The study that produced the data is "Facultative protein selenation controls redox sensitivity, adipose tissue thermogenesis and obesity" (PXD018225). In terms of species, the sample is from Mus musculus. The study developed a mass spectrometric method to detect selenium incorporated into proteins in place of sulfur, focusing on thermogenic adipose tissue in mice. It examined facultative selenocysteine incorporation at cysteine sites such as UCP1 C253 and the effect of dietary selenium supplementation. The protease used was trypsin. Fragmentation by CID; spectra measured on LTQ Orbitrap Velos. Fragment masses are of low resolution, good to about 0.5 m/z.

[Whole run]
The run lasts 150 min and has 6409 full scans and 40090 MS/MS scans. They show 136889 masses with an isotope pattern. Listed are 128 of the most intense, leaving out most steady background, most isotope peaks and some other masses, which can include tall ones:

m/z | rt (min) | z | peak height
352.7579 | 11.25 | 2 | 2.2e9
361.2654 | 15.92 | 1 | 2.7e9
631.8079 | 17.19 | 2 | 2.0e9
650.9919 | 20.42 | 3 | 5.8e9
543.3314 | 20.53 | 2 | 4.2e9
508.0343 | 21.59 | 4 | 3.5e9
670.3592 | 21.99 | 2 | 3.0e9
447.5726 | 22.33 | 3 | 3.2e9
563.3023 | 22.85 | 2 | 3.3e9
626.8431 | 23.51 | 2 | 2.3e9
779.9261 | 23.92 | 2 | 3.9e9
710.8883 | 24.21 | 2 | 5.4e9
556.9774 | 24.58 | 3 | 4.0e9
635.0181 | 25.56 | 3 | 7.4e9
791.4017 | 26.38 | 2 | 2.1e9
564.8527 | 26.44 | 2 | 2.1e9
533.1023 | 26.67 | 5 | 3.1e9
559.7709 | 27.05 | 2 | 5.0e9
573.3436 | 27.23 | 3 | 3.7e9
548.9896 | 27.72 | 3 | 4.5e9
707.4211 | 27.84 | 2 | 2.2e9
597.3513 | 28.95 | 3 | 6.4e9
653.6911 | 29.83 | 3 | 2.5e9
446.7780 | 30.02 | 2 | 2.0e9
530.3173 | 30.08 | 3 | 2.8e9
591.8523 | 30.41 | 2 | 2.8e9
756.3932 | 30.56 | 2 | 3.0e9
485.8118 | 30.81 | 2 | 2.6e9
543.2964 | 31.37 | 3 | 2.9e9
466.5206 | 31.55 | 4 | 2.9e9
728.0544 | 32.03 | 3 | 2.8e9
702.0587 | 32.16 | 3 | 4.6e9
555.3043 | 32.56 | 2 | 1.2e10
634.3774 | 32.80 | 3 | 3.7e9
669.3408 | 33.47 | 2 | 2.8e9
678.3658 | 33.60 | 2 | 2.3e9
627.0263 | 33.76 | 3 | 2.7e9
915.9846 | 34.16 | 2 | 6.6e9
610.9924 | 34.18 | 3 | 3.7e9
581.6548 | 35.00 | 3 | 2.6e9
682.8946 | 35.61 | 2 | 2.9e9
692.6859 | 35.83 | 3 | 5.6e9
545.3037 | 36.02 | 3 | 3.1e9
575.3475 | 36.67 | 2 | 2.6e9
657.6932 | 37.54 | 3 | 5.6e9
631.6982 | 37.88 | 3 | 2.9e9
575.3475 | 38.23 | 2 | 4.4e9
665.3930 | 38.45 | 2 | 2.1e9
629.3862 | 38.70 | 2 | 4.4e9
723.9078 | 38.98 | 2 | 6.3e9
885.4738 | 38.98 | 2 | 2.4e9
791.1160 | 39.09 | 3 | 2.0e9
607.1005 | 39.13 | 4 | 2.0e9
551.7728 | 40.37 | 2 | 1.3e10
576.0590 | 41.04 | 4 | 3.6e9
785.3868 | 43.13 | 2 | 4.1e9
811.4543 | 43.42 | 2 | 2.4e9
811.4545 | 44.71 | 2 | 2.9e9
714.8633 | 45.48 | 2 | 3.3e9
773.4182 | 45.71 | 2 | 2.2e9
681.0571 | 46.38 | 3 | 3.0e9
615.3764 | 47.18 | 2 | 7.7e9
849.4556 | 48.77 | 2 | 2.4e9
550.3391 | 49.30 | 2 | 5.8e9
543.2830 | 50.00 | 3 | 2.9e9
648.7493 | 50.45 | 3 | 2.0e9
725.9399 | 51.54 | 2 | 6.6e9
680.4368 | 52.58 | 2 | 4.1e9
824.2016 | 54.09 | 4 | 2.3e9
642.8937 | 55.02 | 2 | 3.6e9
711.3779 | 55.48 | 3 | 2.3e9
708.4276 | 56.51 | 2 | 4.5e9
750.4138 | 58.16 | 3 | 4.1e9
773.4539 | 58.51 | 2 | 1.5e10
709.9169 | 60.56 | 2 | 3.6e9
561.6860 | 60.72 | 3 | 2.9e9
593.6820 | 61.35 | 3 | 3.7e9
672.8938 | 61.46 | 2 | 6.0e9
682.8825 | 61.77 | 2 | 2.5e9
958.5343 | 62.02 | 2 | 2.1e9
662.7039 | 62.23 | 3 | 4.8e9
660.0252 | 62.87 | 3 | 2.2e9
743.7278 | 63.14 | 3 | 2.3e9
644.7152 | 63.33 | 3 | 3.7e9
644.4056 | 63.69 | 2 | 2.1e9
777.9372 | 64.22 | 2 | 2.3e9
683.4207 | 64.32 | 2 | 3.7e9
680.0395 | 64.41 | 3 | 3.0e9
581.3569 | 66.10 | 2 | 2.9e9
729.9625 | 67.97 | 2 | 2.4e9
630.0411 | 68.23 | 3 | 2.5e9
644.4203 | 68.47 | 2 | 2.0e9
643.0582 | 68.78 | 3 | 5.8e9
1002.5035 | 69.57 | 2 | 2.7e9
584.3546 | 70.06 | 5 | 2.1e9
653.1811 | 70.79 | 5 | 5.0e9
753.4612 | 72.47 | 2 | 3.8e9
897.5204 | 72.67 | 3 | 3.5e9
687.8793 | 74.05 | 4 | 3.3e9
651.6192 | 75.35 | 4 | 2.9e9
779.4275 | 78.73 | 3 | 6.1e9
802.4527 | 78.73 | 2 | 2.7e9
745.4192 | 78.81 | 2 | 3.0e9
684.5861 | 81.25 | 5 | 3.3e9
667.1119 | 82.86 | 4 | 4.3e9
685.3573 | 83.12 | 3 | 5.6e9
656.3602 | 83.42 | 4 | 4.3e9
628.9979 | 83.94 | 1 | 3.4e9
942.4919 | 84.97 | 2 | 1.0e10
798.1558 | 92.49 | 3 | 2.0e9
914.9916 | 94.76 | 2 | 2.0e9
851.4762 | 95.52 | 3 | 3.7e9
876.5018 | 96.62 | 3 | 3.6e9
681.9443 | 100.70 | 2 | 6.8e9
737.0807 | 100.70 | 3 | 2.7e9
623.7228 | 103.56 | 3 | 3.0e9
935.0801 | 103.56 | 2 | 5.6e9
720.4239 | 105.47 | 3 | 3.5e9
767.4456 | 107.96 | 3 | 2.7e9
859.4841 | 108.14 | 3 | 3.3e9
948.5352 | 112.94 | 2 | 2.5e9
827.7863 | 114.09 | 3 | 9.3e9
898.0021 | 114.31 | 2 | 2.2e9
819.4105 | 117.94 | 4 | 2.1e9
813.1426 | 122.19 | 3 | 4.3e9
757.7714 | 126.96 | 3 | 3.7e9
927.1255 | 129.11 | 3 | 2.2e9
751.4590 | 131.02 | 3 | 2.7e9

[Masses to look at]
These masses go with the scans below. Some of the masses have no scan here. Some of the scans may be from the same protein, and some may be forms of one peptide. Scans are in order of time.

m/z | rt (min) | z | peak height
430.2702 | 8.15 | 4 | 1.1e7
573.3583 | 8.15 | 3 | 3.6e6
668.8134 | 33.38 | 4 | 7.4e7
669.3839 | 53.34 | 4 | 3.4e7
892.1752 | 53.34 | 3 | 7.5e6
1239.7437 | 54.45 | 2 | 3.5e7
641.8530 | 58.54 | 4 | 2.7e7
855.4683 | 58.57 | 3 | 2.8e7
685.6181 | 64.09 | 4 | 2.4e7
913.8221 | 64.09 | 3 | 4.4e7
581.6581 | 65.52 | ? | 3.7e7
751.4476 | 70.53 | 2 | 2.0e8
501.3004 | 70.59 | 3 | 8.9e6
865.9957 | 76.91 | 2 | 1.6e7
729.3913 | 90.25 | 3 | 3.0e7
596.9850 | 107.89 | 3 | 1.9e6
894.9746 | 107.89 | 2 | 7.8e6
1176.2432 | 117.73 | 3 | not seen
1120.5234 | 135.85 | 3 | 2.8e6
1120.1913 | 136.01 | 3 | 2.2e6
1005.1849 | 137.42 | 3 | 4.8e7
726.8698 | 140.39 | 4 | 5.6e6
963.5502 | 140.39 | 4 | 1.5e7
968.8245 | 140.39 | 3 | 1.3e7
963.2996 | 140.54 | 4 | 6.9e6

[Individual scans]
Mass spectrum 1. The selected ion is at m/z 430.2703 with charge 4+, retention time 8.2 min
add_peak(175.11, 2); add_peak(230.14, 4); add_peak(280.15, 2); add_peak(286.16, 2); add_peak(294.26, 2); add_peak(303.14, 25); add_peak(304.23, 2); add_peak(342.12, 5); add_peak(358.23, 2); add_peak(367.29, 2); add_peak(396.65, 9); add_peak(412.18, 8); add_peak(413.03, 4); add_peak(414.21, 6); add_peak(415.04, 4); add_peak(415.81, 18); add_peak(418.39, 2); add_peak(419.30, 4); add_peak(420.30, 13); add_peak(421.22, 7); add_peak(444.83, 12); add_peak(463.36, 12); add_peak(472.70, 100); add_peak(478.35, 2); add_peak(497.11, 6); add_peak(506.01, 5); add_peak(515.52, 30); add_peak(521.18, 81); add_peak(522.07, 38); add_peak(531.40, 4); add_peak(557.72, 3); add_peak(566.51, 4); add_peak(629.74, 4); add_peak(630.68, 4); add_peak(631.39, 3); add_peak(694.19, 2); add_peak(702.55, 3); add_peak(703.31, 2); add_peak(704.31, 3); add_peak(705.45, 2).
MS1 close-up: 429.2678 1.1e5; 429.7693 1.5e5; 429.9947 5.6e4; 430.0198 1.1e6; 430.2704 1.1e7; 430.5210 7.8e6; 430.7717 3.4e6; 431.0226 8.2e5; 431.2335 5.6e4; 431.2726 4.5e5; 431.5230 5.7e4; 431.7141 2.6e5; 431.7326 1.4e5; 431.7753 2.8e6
ID: (+229.16)-K(+229.16)QDK(+229.16)VEQR (secure)
Source protein: T-complex protein 1 subunit eta (Cct7, P80313)
What each peak is: {"y1": 175.11, "y2-NH3": 286.16, "y2": 303.14, "b4+++": 396.65, "y3-H2O": 414.21, "b3++": 415.81, "y5++": 444.83, "b6+++": 472.70, "b7+++": 515.52, "y4": 531.40, "y7++": 566.51}

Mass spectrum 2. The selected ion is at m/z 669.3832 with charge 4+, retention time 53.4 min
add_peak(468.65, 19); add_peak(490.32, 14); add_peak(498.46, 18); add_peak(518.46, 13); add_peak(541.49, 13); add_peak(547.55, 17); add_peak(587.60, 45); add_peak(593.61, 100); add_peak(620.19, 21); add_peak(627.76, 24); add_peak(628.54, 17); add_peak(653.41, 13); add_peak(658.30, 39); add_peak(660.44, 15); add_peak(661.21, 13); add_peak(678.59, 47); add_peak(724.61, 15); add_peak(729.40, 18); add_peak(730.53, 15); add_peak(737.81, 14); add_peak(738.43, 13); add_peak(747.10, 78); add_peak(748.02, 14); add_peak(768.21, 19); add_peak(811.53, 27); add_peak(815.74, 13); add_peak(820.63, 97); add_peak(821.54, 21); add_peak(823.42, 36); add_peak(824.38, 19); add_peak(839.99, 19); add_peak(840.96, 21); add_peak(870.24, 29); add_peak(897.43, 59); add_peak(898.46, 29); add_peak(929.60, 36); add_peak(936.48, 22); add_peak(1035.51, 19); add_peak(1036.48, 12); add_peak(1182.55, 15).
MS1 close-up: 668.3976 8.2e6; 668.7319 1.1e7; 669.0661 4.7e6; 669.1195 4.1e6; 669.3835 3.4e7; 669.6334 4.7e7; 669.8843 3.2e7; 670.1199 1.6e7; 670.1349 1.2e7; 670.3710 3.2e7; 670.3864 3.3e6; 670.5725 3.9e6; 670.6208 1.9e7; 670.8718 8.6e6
ID: (+229.16)-TGYSANIVFHTK(+229.16)PFYGGK(+229.16) (secure)
Source protein: Oxysterol-binding protein-related protein 9 (Osbpl9, A2A8Z1)
What each peak is: {"y3": 490.32, "y9+++": 498.46, "y10+++": 547.55, "b12+++": 593.61, "y4": 653.41, "b10++": 660.44, "y8++": 678.59, "y9++": 747.10, "y10++": 820.63, "b6": 823.42, "b6 M+1": 824.38, "y11++": 870.24, "y6": 897.43, "y6 M+1": 898.46, "b7": 936.48, "b8": 1035.51, "b8 M+1": 1036.48, "b9": 1182.55}

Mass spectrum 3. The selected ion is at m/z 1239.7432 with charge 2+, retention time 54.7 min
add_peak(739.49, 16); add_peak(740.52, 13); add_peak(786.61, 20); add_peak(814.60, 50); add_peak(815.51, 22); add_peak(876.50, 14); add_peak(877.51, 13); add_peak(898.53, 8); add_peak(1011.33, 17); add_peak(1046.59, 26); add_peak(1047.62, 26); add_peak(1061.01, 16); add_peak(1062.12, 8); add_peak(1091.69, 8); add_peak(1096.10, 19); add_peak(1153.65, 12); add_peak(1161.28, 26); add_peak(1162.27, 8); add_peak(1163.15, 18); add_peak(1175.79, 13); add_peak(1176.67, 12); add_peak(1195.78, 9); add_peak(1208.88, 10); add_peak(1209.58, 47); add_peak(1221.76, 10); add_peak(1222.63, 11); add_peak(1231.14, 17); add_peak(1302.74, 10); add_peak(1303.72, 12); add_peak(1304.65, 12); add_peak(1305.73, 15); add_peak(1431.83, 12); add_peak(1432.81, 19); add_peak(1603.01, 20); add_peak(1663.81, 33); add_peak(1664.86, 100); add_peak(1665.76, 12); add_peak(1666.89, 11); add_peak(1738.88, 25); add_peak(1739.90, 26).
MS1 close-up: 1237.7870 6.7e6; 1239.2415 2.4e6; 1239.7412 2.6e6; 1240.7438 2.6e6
ID: (+229.16)-QVK(+229.16)PYVEEGLHPQIIIR at M+1 (secure)
Source protein: T-complex protein 1 subunit eta (Cct7, P80313)
What each peak is: {"y6": 739.49, "a3": 786.61, "b3": 814.60, "b3 M+1": 815.51, "y7": 876.50, "y15++": 1011.33, "y9": 1046.59, "y10": 1175.79, "y10 M+1": 1176.67, "b7": 1302.74, "b8": 1431.83, "y14": 1663.81, "b11": 1738.88, "b11 M+1": 1739.90}

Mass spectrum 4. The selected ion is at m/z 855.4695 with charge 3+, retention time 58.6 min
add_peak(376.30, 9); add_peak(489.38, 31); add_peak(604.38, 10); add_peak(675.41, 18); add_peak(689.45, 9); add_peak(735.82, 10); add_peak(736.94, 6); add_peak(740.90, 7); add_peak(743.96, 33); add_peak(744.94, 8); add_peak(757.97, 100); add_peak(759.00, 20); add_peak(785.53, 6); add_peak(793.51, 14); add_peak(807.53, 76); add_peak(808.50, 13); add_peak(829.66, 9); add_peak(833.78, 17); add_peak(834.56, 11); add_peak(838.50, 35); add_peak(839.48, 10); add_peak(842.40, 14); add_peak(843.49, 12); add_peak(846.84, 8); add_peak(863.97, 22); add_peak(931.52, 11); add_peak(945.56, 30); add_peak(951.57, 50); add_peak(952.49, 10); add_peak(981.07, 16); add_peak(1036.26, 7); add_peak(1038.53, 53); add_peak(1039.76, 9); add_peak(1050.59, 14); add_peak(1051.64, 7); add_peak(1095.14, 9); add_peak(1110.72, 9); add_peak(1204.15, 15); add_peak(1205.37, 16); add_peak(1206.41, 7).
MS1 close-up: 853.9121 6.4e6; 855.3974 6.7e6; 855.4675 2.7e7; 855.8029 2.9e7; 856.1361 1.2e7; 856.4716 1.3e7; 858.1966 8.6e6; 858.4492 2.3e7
ID: (+229.16)-DK(+229.16)FNEC(+125.05)GHVLYADIK(+229.16) (secure)
Source protein: Heterogeneous nuclear ribonucleoprotein M (Hnrnpm, Q9D0E1)
What each peak is: {"y1": 376.30, "y2": 489.38, "y3": 604.38, "y4": 675.41, "b7++": 689.45, "y14+++": 740.90, "b8++": 757.97, "b9++": 807.53, "y5": 838.50, "y5 M+1": 839.48, "b10++": 863.97, "b11++ or b4-H2O": 945.56, "y6": 951.57, "y6 M+1": 952.49, "b12++": 981.07, "b13++": 1038.53, "y7": 1050.59, "y7 M+1": 1051.64, "b14++": 1095.14, "y14++": 1110.72}

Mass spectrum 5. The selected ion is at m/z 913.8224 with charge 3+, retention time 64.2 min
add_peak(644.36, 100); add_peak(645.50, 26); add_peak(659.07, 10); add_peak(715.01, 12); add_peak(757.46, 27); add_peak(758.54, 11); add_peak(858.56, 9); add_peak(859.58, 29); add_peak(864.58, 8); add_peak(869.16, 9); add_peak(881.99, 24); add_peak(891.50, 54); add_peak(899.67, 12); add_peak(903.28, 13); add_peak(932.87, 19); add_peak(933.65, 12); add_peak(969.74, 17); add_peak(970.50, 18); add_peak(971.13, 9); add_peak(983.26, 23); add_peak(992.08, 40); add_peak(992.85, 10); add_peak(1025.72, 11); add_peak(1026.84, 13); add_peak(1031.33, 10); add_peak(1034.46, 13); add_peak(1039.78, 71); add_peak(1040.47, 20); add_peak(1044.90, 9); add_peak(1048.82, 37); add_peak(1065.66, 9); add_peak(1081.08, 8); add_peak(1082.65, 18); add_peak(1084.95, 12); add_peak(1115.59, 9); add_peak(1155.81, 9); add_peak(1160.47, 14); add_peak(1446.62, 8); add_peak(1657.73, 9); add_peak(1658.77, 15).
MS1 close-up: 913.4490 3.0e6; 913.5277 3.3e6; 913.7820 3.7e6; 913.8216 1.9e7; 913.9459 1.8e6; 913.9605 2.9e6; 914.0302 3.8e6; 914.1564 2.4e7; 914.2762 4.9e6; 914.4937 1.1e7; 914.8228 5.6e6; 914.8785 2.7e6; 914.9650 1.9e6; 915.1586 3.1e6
ID: (+229.16)-SILQC(+125.05)SENSEVISHTIPNGK(+229.16) (probable)
Source protein: Sodium/myo-inositol cotransporter (Slc5a3, Q9JKZ2)
What each peak is: {"y4": 644.36, "y4 M+1": 645.50, "b9++": 659.07, "y5": 757.46, "y5 M+1": 758.54, "y6": 858.56, "b5": 899.67, "b15-H2O++": 983.26, "b15++": 992.08, "b16-H2O++": 1039.78, "b16++": 1048.82, "y8-NH3": 1065.66, "y8": 1082.65, "b7": 1115.59, "y18++": 1155.81, "b12": 1657.73}

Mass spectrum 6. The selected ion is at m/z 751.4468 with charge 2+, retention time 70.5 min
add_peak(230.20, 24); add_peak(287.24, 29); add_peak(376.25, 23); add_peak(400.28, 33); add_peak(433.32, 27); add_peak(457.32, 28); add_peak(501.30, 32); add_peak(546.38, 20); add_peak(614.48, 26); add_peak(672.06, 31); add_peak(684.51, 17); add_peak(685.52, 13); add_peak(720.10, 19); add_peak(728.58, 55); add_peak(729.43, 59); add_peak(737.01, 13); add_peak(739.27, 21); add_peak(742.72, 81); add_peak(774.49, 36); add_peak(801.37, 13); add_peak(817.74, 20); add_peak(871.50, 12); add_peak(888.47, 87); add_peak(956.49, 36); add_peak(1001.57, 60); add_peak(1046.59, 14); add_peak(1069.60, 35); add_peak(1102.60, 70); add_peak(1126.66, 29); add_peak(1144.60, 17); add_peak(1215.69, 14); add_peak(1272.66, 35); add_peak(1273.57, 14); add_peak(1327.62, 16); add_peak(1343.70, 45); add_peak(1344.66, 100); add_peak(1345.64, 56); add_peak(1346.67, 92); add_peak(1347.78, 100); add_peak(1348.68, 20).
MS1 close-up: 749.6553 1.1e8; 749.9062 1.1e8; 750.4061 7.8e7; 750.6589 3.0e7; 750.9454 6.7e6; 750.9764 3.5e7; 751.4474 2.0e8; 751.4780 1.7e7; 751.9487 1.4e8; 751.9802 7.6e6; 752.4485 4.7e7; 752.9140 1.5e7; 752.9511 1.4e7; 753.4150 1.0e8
ID: (+229.16)-GLTLNC(+125.05)LGK(+229.16) (secure)
Source protein: N-alpha-acetyltransferase 15, NatA auxiliary subunit (Naa15, Q80UM3)
What each peak is: {"b1": 287.24, "y1": 376.25, "b2": 400.28, "y2": 433.32, "b3": 501.30, "y3": 546.38, "b4": 614.48, "b5": 728.58, "prec-H2O++": 742.72, "y4": 774.49, "y5-NH3": 871.50, "y5": 888.47, "b6": 956.49, "y6": 1001.57, "b7": 1069.60, "y7": 1102.60, "b8": 1126.66, "y8": 1215.69}

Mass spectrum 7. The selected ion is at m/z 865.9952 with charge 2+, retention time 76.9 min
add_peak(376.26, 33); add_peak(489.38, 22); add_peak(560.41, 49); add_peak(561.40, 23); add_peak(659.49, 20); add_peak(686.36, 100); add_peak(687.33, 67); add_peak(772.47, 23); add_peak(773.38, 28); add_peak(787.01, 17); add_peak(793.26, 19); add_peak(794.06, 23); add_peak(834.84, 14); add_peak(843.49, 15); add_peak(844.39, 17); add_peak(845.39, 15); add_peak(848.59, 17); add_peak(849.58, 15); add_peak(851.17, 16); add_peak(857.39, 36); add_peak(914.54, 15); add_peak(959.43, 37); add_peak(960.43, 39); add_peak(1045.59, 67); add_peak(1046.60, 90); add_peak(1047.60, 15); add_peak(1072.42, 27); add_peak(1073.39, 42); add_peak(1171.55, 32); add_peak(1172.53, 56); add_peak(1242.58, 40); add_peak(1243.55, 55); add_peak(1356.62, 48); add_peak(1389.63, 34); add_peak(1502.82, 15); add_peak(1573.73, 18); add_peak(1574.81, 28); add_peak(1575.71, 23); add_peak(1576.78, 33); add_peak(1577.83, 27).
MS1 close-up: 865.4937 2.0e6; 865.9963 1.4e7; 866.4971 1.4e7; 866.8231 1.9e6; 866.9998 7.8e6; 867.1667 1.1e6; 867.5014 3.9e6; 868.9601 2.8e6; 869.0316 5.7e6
ID: (+229.16)-LC(+125.05)DSGELVAIK(+229.16) (secure)
Source protein: Glycogen synthase kinase-3 beta (Gsk3b, Q9WV60)
What each peak is: {"y1": 376.26, "y2": 489.38, "y3": 560.41, "y3 M+1": 561.40, "y4": 659.49, "b3": 686.36, "y5": 772.47, "b4": 773.38, "prec-H2O++": 857.39, "b6": 959.43, "y8": 1045.59, "b7": 1072.42, "b8": 1171.55, "b9": 1242.58}

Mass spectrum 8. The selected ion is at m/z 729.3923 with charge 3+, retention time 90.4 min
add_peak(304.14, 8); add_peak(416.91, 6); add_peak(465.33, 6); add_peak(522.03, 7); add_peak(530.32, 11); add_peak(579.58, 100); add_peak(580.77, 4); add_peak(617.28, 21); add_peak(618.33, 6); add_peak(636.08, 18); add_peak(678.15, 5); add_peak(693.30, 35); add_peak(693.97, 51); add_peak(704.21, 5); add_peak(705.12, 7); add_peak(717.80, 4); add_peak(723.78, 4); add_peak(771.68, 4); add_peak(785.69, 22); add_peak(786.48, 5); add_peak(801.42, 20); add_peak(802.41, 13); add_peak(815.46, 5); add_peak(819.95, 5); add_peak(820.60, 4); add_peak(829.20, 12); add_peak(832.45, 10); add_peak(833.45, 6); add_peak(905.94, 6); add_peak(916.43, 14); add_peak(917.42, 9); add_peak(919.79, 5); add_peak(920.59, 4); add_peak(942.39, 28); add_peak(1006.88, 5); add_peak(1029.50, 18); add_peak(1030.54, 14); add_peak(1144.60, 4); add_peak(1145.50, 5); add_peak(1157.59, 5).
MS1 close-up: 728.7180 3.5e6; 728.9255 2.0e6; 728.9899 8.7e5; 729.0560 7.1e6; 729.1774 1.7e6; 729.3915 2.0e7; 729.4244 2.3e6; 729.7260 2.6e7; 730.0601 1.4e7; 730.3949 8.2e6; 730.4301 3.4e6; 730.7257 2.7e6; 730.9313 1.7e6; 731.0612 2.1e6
ID: (+229.16)-RMLAMPLDLDALSPEER (secure)
Source protein: Large ribosomal subunit protein mL55 (Mrpl55, Q9CZ83)
What each peak is: {"y2": 304.14, "b5++": 416.91, "b6++": 465.33, "b7++": 522.03, "y4": 530.32, "b8++": 579.58, "y5": 617.28, "y5 M+1": 618.33, "b9++": 636.08, "b10++": 693.30, "b12++": 785.69, "y7": 801.42, "y7 M+1": 802.41, "b5-NH3": 815.46, "b13-H2O++": 819.95, "b13++": 829.20, "b5": 832.45, "b5 M+1": 833.45, "y8": 916.43, "y8 M+1": 917.42, "b15++": 942.39, "y9": 1029.50, "y9 M+1": 1030.54, "y10": 1144.60, "b8": 1157.59}

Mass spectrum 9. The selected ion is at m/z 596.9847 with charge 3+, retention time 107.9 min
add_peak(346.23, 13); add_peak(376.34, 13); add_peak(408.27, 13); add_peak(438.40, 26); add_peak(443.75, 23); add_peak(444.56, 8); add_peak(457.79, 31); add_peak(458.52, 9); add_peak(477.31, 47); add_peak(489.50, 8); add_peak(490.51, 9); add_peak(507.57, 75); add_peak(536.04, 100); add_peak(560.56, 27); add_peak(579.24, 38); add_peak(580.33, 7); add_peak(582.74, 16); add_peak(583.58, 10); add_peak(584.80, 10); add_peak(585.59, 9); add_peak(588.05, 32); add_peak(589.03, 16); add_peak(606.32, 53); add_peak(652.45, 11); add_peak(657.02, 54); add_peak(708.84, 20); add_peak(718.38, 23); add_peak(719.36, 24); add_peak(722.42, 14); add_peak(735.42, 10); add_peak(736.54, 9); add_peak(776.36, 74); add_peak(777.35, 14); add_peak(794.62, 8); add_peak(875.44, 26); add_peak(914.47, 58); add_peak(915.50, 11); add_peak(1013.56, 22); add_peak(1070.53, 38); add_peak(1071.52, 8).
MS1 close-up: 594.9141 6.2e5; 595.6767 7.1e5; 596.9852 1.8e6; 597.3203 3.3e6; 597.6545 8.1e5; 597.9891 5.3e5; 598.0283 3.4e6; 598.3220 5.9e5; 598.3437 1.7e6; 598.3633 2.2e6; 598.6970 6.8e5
ID: (+229.16)-FIC(+125.05)PVVGLEMNGR (secure)
Source protein: Replication termination factor 2 (Rtf2, Q99K95)
What each peak is: {"y3": 346.23, "b4++": 408.27, "y8++": 438.40, "b5++": 457.79, "y4": 477.31, "b6++": 507.57, "b7++": 536.04, "y5": 606.32, "b9++": 657.02, "b3": 718.38, "y6": 719.36, "b10++": 722.42, "y7": 776.36, "y7 M+1": 777.35, "y8": 875.44, "b5": 914.47, "b5 M+1": 915.50, "b6": 1013.56, "b7": 1070.53}

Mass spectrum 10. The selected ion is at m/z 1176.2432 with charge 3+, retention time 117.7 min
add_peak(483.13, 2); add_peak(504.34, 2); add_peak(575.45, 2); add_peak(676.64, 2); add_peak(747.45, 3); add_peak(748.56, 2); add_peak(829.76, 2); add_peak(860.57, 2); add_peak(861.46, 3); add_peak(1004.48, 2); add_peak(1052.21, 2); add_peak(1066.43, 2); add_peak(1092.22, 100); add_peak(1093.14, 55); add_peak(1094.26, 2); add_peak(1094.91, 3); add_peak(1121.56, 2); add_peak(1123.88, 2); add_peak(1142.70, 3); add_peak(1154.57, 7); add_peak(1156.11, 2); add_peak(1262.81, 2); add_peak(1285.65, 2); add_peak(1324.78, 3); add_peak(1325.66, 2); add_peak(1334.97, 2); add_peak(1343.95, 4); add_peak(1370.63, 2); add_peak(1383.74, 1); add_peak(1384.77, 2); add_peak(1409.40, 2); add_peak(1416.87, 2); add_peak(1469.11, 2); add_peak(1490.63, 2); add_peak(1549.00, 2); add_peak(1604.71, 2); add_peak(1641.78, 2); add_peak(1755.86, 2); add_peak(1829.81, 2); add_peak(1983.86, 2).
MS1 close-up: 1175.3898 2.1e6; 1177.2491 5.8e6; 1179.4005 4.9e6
ID: no reliable match

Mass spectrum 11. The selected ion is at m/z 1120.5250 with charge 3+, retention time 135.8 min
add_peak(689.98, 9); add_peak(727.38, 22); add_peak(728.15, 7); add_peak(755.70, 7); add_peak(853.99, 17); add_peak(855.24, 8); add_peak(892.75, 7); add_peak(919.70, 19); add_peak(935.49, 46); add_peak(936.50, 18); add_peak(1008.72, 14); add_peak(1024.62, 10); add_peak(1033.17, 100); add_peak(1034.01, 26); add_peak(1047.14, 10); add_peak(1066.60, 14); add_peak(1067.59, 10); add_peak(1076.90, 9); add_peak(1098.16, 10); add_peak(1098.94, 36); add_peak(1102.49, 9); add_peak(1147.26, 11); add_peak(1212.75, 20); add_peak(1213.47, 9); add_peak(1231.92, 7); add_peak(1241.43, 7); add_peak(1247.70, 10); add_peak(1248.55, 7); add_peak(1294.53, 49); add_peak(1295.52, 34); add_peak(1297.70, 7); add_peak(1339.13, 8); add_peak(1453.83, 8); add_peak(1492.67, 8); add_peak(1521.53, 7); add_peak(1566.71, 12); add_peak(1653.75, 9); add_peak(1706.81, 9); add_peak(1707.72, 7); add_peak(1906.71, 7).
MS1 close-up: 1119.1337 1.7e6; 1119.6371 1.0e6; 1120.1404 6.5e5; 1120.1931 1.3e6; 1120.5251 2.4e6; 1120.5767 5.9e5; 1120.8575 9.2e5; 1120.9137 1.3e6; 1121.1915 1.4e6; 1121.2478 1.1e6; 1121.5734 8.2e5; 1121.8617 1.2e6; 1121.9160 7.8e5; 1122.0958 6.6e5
ID: (+229.16)-ADEPIADYAAMDDVMQVC(+125.05)MPEEGFK(+229.16) at M+1 (probable)
Source protein: Ubiquitin carboxyl-terminal hydrolase 48 (Usp48, Q3V0C5)
What each peak is: {"a5": 727.38, "b14++": 853.99, "b15++": 919.70, "y6": 935.49, "y6 M+1": 936.50, "b17++": 1033.17, "y7": 1066.60, "y7 M+1": 1067.59, "b18++": 1147.26, "b19++": 1212.75, "y8": 1294.53, "y8 M+1": 1295.52, "b12": 1492.67, "b14": 1706.81, "b14 M+1": 1707.72}

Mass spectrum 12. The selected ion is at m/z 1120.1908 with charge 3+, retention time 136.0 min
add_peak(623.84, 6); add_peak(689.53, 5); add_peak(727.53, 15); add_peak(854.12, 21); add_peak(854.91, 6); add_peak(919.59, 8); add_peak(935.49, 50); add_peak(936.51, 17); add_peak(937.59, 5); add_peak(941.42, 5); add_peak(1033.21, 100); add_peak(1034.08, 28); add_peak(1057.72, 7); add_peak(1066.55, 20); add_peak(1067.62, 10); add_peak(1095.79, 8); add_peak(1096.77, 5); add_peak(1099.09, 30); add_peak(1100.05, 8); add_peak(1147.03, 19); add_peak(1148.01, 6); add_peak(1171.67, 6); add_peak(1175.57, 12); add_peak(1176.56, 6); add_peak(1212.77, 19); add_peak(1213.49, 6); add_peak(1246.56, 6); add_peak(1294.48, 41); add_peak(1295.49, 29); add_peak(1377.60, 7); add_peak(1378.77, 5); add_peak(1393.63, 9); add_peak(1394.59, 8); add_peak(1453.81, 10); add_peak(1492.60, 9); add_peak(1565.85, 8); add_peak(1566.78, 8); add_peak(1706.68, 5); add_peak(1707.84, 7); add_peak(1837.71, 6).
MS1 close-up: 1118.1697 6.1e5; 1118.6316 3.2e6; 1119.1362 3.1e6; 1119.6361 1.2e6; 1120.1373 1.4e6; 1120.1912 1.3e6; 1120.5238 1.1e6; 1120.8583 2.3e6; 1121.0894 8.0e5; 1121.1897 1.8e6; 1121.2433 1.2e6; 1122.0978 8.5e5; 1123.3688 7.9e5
ID: (+229.16)-ADEPIADYAAMDDVMQVC(+125.05)MPEEGFK(+229.16) (probable)
Source protein: Ubiquitin carboxyl-terminal hydrolase 48 (Usp48, Q3V0C5)
What each peak is: {"b10++": 623.84, "b14++": 854.12, "b15++": 919.59, "y6": 935.49, "y6 M+1": 936.51, "b7": 941.42, "b17++": 1033.21, "y7": 1066.55, "y7 M+1": 1067.62, "b18++": 1147.03, "b9": 1175.57, "b9 M+1": 1176.56, "b19++": 1212.77, "b10": 1246.56, "y8": 1294.48, "y8 M+1": 1295.49, "b11": 1377.60, "b11 M+1": 1378.77, "y9": 1393.63, "y9 M+1": 1394.59, "b12": 1492.60, "b14": 1706.68, "b15": 1837.71}

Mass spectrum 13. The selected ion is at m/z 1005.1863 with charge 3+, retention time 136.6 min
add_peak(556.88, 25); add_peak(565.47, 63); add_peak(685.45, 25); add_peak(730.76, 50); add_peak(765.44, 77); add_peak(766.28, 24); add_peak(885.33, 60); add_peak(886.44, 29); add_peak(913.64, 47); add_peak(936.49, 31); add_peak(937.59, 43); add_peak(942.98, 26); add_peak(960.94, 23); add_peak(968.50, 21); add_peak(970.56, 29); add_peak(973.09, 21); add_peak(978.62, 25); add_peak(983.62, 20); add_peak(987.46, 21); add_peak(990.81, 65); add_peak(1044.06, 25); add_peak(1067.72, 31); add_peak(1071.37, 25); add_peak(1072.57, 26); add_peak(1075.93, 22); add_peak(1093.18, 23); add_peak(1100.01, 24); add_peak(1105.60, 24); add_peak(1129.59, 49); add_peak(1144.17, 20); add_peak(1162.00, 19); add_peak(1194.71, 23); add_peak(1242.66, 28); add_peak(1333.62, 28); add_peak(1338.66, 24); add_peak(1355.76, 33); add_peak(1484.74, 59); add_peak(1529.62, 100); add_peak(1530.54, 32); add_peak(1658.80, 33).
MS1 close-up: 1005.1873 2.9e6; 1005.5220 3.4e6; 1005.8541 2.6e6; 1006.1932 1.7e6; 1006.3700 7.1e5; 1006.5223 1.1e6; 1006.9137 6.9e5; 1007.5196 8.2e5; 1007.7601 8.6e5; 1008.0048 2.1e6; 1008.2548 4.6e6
ID: (+229.16)-VIQDSNNELLEPVC(+125.05)HQLFELYR (secure)
Source protein: Hyccin 2 (Hycc2, Q8C729)
What each peak is: {"b8++": 565.47, "b4": 685.45, "y11++": 765.44, "y14++": 942.98, "y7": 968.50, "y8": 1105.60, "b8": 1129.59, "b17++": 1144.17, "b9": 1242.66, "y9": 1333.62, "b20++ or b10-NH3": 1338.66, "b10": 1355.76, "b11": 1484.74, "y11": 1529.62, "y11 M+1": 1530.54, "y12": 1658.80}

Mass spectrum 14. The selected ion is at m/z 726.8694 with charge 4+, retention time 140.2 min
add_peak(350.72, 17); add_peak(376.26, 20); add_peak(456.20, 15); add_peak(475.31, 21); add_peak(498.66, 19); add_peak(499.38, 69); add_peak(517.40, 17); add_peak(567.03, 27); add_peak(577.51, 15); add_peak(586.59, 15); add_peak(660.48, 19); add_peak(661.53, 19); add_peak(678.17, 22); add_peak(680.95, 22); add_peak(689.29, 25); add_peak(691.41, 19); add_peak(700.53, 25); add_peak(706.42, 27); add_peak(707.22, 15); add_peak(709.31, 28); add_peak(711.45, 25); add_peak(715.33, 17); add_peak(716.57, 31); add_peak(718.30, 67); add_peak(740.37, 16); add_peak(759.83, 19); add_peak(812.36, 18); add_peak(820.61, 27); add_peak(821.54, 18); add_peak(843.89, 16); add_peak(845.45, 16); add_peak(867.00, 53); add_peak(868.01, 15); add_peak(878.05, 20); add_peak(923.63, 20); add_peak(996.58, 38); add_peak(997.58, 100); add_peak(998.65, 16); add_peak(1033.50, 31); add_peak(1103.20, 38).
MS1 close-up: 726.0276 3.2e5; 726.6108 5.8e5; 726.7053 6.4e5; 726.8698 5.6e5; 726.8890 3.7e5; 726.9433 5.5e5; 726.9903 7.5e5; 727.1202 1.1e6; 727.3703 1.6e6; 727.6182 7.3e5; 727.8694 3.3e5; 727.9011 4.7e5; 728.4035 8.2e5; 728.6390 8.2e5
ID: (+229.16)-DLMDEEAVC(+125.05)LQMLEETPQVK(+229.16) (probable)
Source protein: Sodium/myo-inositol cotransporter (Slc5a3, Q9JKZ2)
What each peak is: {"y4++": 350.72, "y1": 376.26, "y2": 475.31, "y4": 700.53, "y10++": 716.57, "b12++": 867.00, "b13++": 923.63, "b7": 1033.50, "b16++": 1103.20}

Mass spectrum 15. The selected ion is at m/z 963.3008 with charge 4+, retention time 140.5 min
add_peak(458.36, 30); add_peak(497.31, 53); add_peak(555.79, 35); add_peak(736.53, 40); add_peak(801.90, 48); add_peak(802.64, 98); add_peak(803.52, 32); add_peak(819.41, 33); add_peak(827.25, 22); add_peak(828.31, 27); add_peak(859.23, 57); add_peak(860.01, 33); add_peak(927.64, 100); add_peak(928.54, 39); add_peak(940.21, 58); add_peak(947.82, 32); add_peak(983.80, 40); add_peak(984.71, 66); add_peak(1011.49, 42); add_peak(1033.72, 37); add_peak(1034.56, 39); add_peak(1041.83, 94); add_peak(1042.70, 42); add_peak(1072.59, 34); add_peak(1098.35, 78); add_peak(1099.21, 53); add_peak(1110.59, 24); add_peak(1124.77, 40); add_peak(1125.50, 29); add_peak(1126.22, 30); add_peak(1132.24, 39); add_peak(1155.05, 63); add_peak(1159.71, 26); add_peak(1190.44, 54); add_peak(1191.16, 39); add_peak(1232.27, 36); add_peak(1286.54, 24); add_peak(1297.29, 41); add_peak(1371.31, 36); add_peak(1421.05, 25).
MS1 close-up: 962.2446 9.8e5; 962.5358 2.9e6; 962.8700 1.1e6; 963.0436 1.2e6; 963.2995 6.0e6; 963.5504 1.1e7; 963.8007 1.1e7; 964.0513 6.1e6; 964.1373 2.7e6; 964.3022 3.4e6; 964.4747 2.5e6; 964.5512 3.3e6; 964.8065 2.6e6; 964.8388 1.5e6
ID: (+229.16)-DIPGQASLVFDVALLDLHNPK(+229.16)DTISIENK(+229.16) (secure)
Source protein: Peptidyl-prolyl cis-trans isomerase FKBP9 (Fkbp9, Q9Z247)
What each peak is: {"b2": 458.36, "y5": 819.41, "y18+++": 827.25, "b14++": 828.31, "y12++": 927.64, "b22+++": 940.21, "b8 or b24+++": 1011.49, "y7": 1033.72, "y14++": 1041.83, "y15++": 1098.35, "b9": 1110.59, "b19++": 1124.77, "y16++": 1155.05, "y17++": 1190.44, "y19++": 1297.29}

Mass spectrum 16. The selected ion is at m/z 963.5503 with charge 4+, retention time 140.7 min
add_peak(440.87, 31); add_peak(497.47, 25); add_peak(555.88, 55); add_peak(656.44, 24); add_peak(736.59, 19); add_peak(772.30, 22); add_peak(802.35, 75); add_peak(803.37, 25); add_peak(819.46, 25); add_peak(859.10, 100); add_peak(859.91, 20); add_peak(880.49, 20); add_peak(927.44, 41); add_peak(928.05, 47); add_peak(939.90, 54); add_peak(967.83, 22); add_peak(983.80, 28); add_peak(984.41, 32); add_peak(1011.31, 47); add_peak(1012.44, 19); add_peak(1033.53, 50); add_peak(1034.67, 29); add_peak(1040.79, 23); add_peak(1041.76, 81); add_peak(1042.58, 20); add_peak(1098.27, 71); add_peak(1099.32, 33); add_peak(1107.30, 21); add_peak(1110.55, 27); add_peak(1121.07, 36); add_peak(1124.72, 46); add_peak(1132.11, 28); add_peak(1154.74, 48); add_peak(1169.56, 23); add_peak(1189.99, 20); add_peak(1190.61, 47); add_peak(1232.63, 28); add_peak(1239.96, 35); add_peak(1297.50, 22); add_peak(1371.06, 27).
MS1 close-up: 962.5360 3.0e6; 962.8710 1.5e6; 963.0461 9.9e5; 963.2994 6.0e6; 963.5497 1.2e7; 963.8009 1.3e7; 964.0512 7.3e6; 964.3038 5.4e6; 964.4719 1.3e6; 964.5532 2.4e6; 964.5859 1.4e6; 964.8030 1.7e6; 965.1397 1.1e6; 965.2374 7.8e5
ID: (+229.16)-DIPGQASLVFDVALLDLHNPK(+229.16)DTISIENK(+229.16) at M+1 (secure)
Source protein: Peptidyl-prolyl cis-trans isomerase FKBP9 (Fkbp9, Q9Z247)
What each peak is: {"b12++": 736.59, "y5": 819.46, "y11++": 859.10, "b7-H2O": 880.49, "y12++": 927.44, "b22+++": 939.90, "b8 or b24+++": 1011.31, "y7": 1033.53, "y7 M+1": 1034.67, "y14++": 1041.76, "y15++": 1098.27, "b9": 1110.55, "b27+++": 1121.07, "b19++": 1124.72, "y16++": 1154.74, "y28+++": 1169.56, "y17++": 1190.61, "y18++": 1239.96, "y19++": 1297.50, "y20++": 1371.06}

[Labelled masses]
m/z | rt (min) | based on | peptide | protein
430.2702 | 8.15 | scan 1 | (+229.16)-K(+229.16)QDK(+229.16)VEQR | Cct7
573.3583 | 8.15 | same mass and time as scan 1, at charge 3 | (+229.16)-K(+229.16)QDK(+229.16)VEQR | Cct7
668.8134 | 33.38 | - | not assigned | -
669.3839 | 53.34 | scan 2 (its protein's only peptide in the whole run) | (+229.16)-TGYSANIVFHTK(+229.16)PFYGGK(+229.16) | Osbpl9 (rests on one peptide)
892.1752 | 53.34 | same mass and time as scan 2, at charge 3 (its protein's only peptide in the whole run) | (+229.16)-TGYSANIVFHTK(+229.16)PFYGGK(+229.16) | Osbpl9 (rests on one peptide)
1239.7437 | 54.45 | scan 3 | (+229.16)-QVK(+229.16)PYVEEGLHPQIIIR at M+1 | Cct7
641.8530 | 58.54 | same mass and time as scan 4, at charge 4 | (+229.16)-DK(+229.16)FNEC(+125.05)GHVLYADIK(+229.16) | Hnrnpm
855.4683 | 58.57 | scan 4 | (+229.16)-DK(+229.16)FNEC(+125.05)GHVLYADIK(+229.16) | Hnrnpm
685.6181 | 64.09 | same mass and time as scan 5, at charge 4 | (+229.16)-SILQC(+125.05)SENSEVISHTIPNGK(+229.16) | Slc5a3
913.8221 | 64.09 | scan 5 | (+229.16)-SILQC(+125.05)SENSEVISHTIPNGK(+229.16) | Slc5a3
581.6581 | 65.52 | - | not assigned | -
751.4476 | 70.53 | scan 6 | (+229.16)-GLTLNC(+125.05)LGK(+229.16) | Naa15
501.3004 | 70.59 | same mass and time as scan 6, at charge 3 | (+229.16)-GLTLNC(+125.05)LGK(+229.16) | Naa15
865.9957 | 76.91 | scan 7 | (+229.16)-LC(+125.05)DSGELVAIK(+229.16) | Gsk3b
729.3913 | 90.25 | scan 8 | (+229.16)-RMLAMPLDLDALSPEER | Mrpl55
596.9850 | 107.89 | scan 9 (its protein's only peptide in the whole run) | (+229.16)-FIC(+125.05)PVVGLEMNGR | Rtf2 (rests on one peptide)
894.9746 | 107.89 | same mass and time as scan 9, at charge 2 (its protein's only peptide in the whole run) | (+229.16)-FIC(+125.05)PVVGLEMNGR | Rtf2 (rests on one peptide)
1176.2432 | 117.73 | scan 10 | not assigned | -
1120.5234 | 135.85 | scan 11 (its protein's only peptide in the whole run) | (+229.16)-ADEPIADYAAMDDVMQVC(+125.05)MPEEGFK(+229.16) at M+1 | Usp48 (rests on one peptide)
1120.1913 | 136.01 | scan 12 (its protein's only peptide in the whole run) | (+229.16)-ADEPIADYAAMDDVMQVC(+125.05)MPEEGFK(+229.16) | Usp48 (rests on one peptide)
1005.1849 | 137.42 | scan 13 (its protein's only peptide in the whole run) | (+229.16)-VIQDSNNELLEPVC(+125.05)HQLFELYR | Hycc2 (rests on one peptide)
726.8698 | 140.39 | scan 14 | (+229.16)-DLMDEEAVC(+125.05)LQMLEETPQVK(+229.16) | Slc5a3
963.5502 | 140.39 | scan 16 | (+229.16)-DIPGQASLVFDVALLDLHNPK(+229.16)DTISIENK(+229.16) at M+1 | Fkbp9
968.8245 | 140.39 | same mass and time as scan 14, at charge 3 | (+229.16)-DLMDEEAVC(+125.05)LQMLEETPQVK(+229.16) | Slc5a3
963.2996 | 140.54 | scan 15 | (+229.16)-DIPGQASLVFDVALLDLHNPK(+229.16)DTISIENK(+229.16) | Fkbp9

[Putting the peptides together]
- Scans 1 and 3: 2 peptides of T-complex protein 1 subunit eta (Cct7, P80313). These scans cover residues 107-123 and 145-152 of its 544 residues.
- Scans 5 and 14: 2 peptides of Sodium/myo-inositol cotransporter (Slc5a3, Q9JKZ2). These scans cover residues 571-590 and 676-695 of its 718 residues.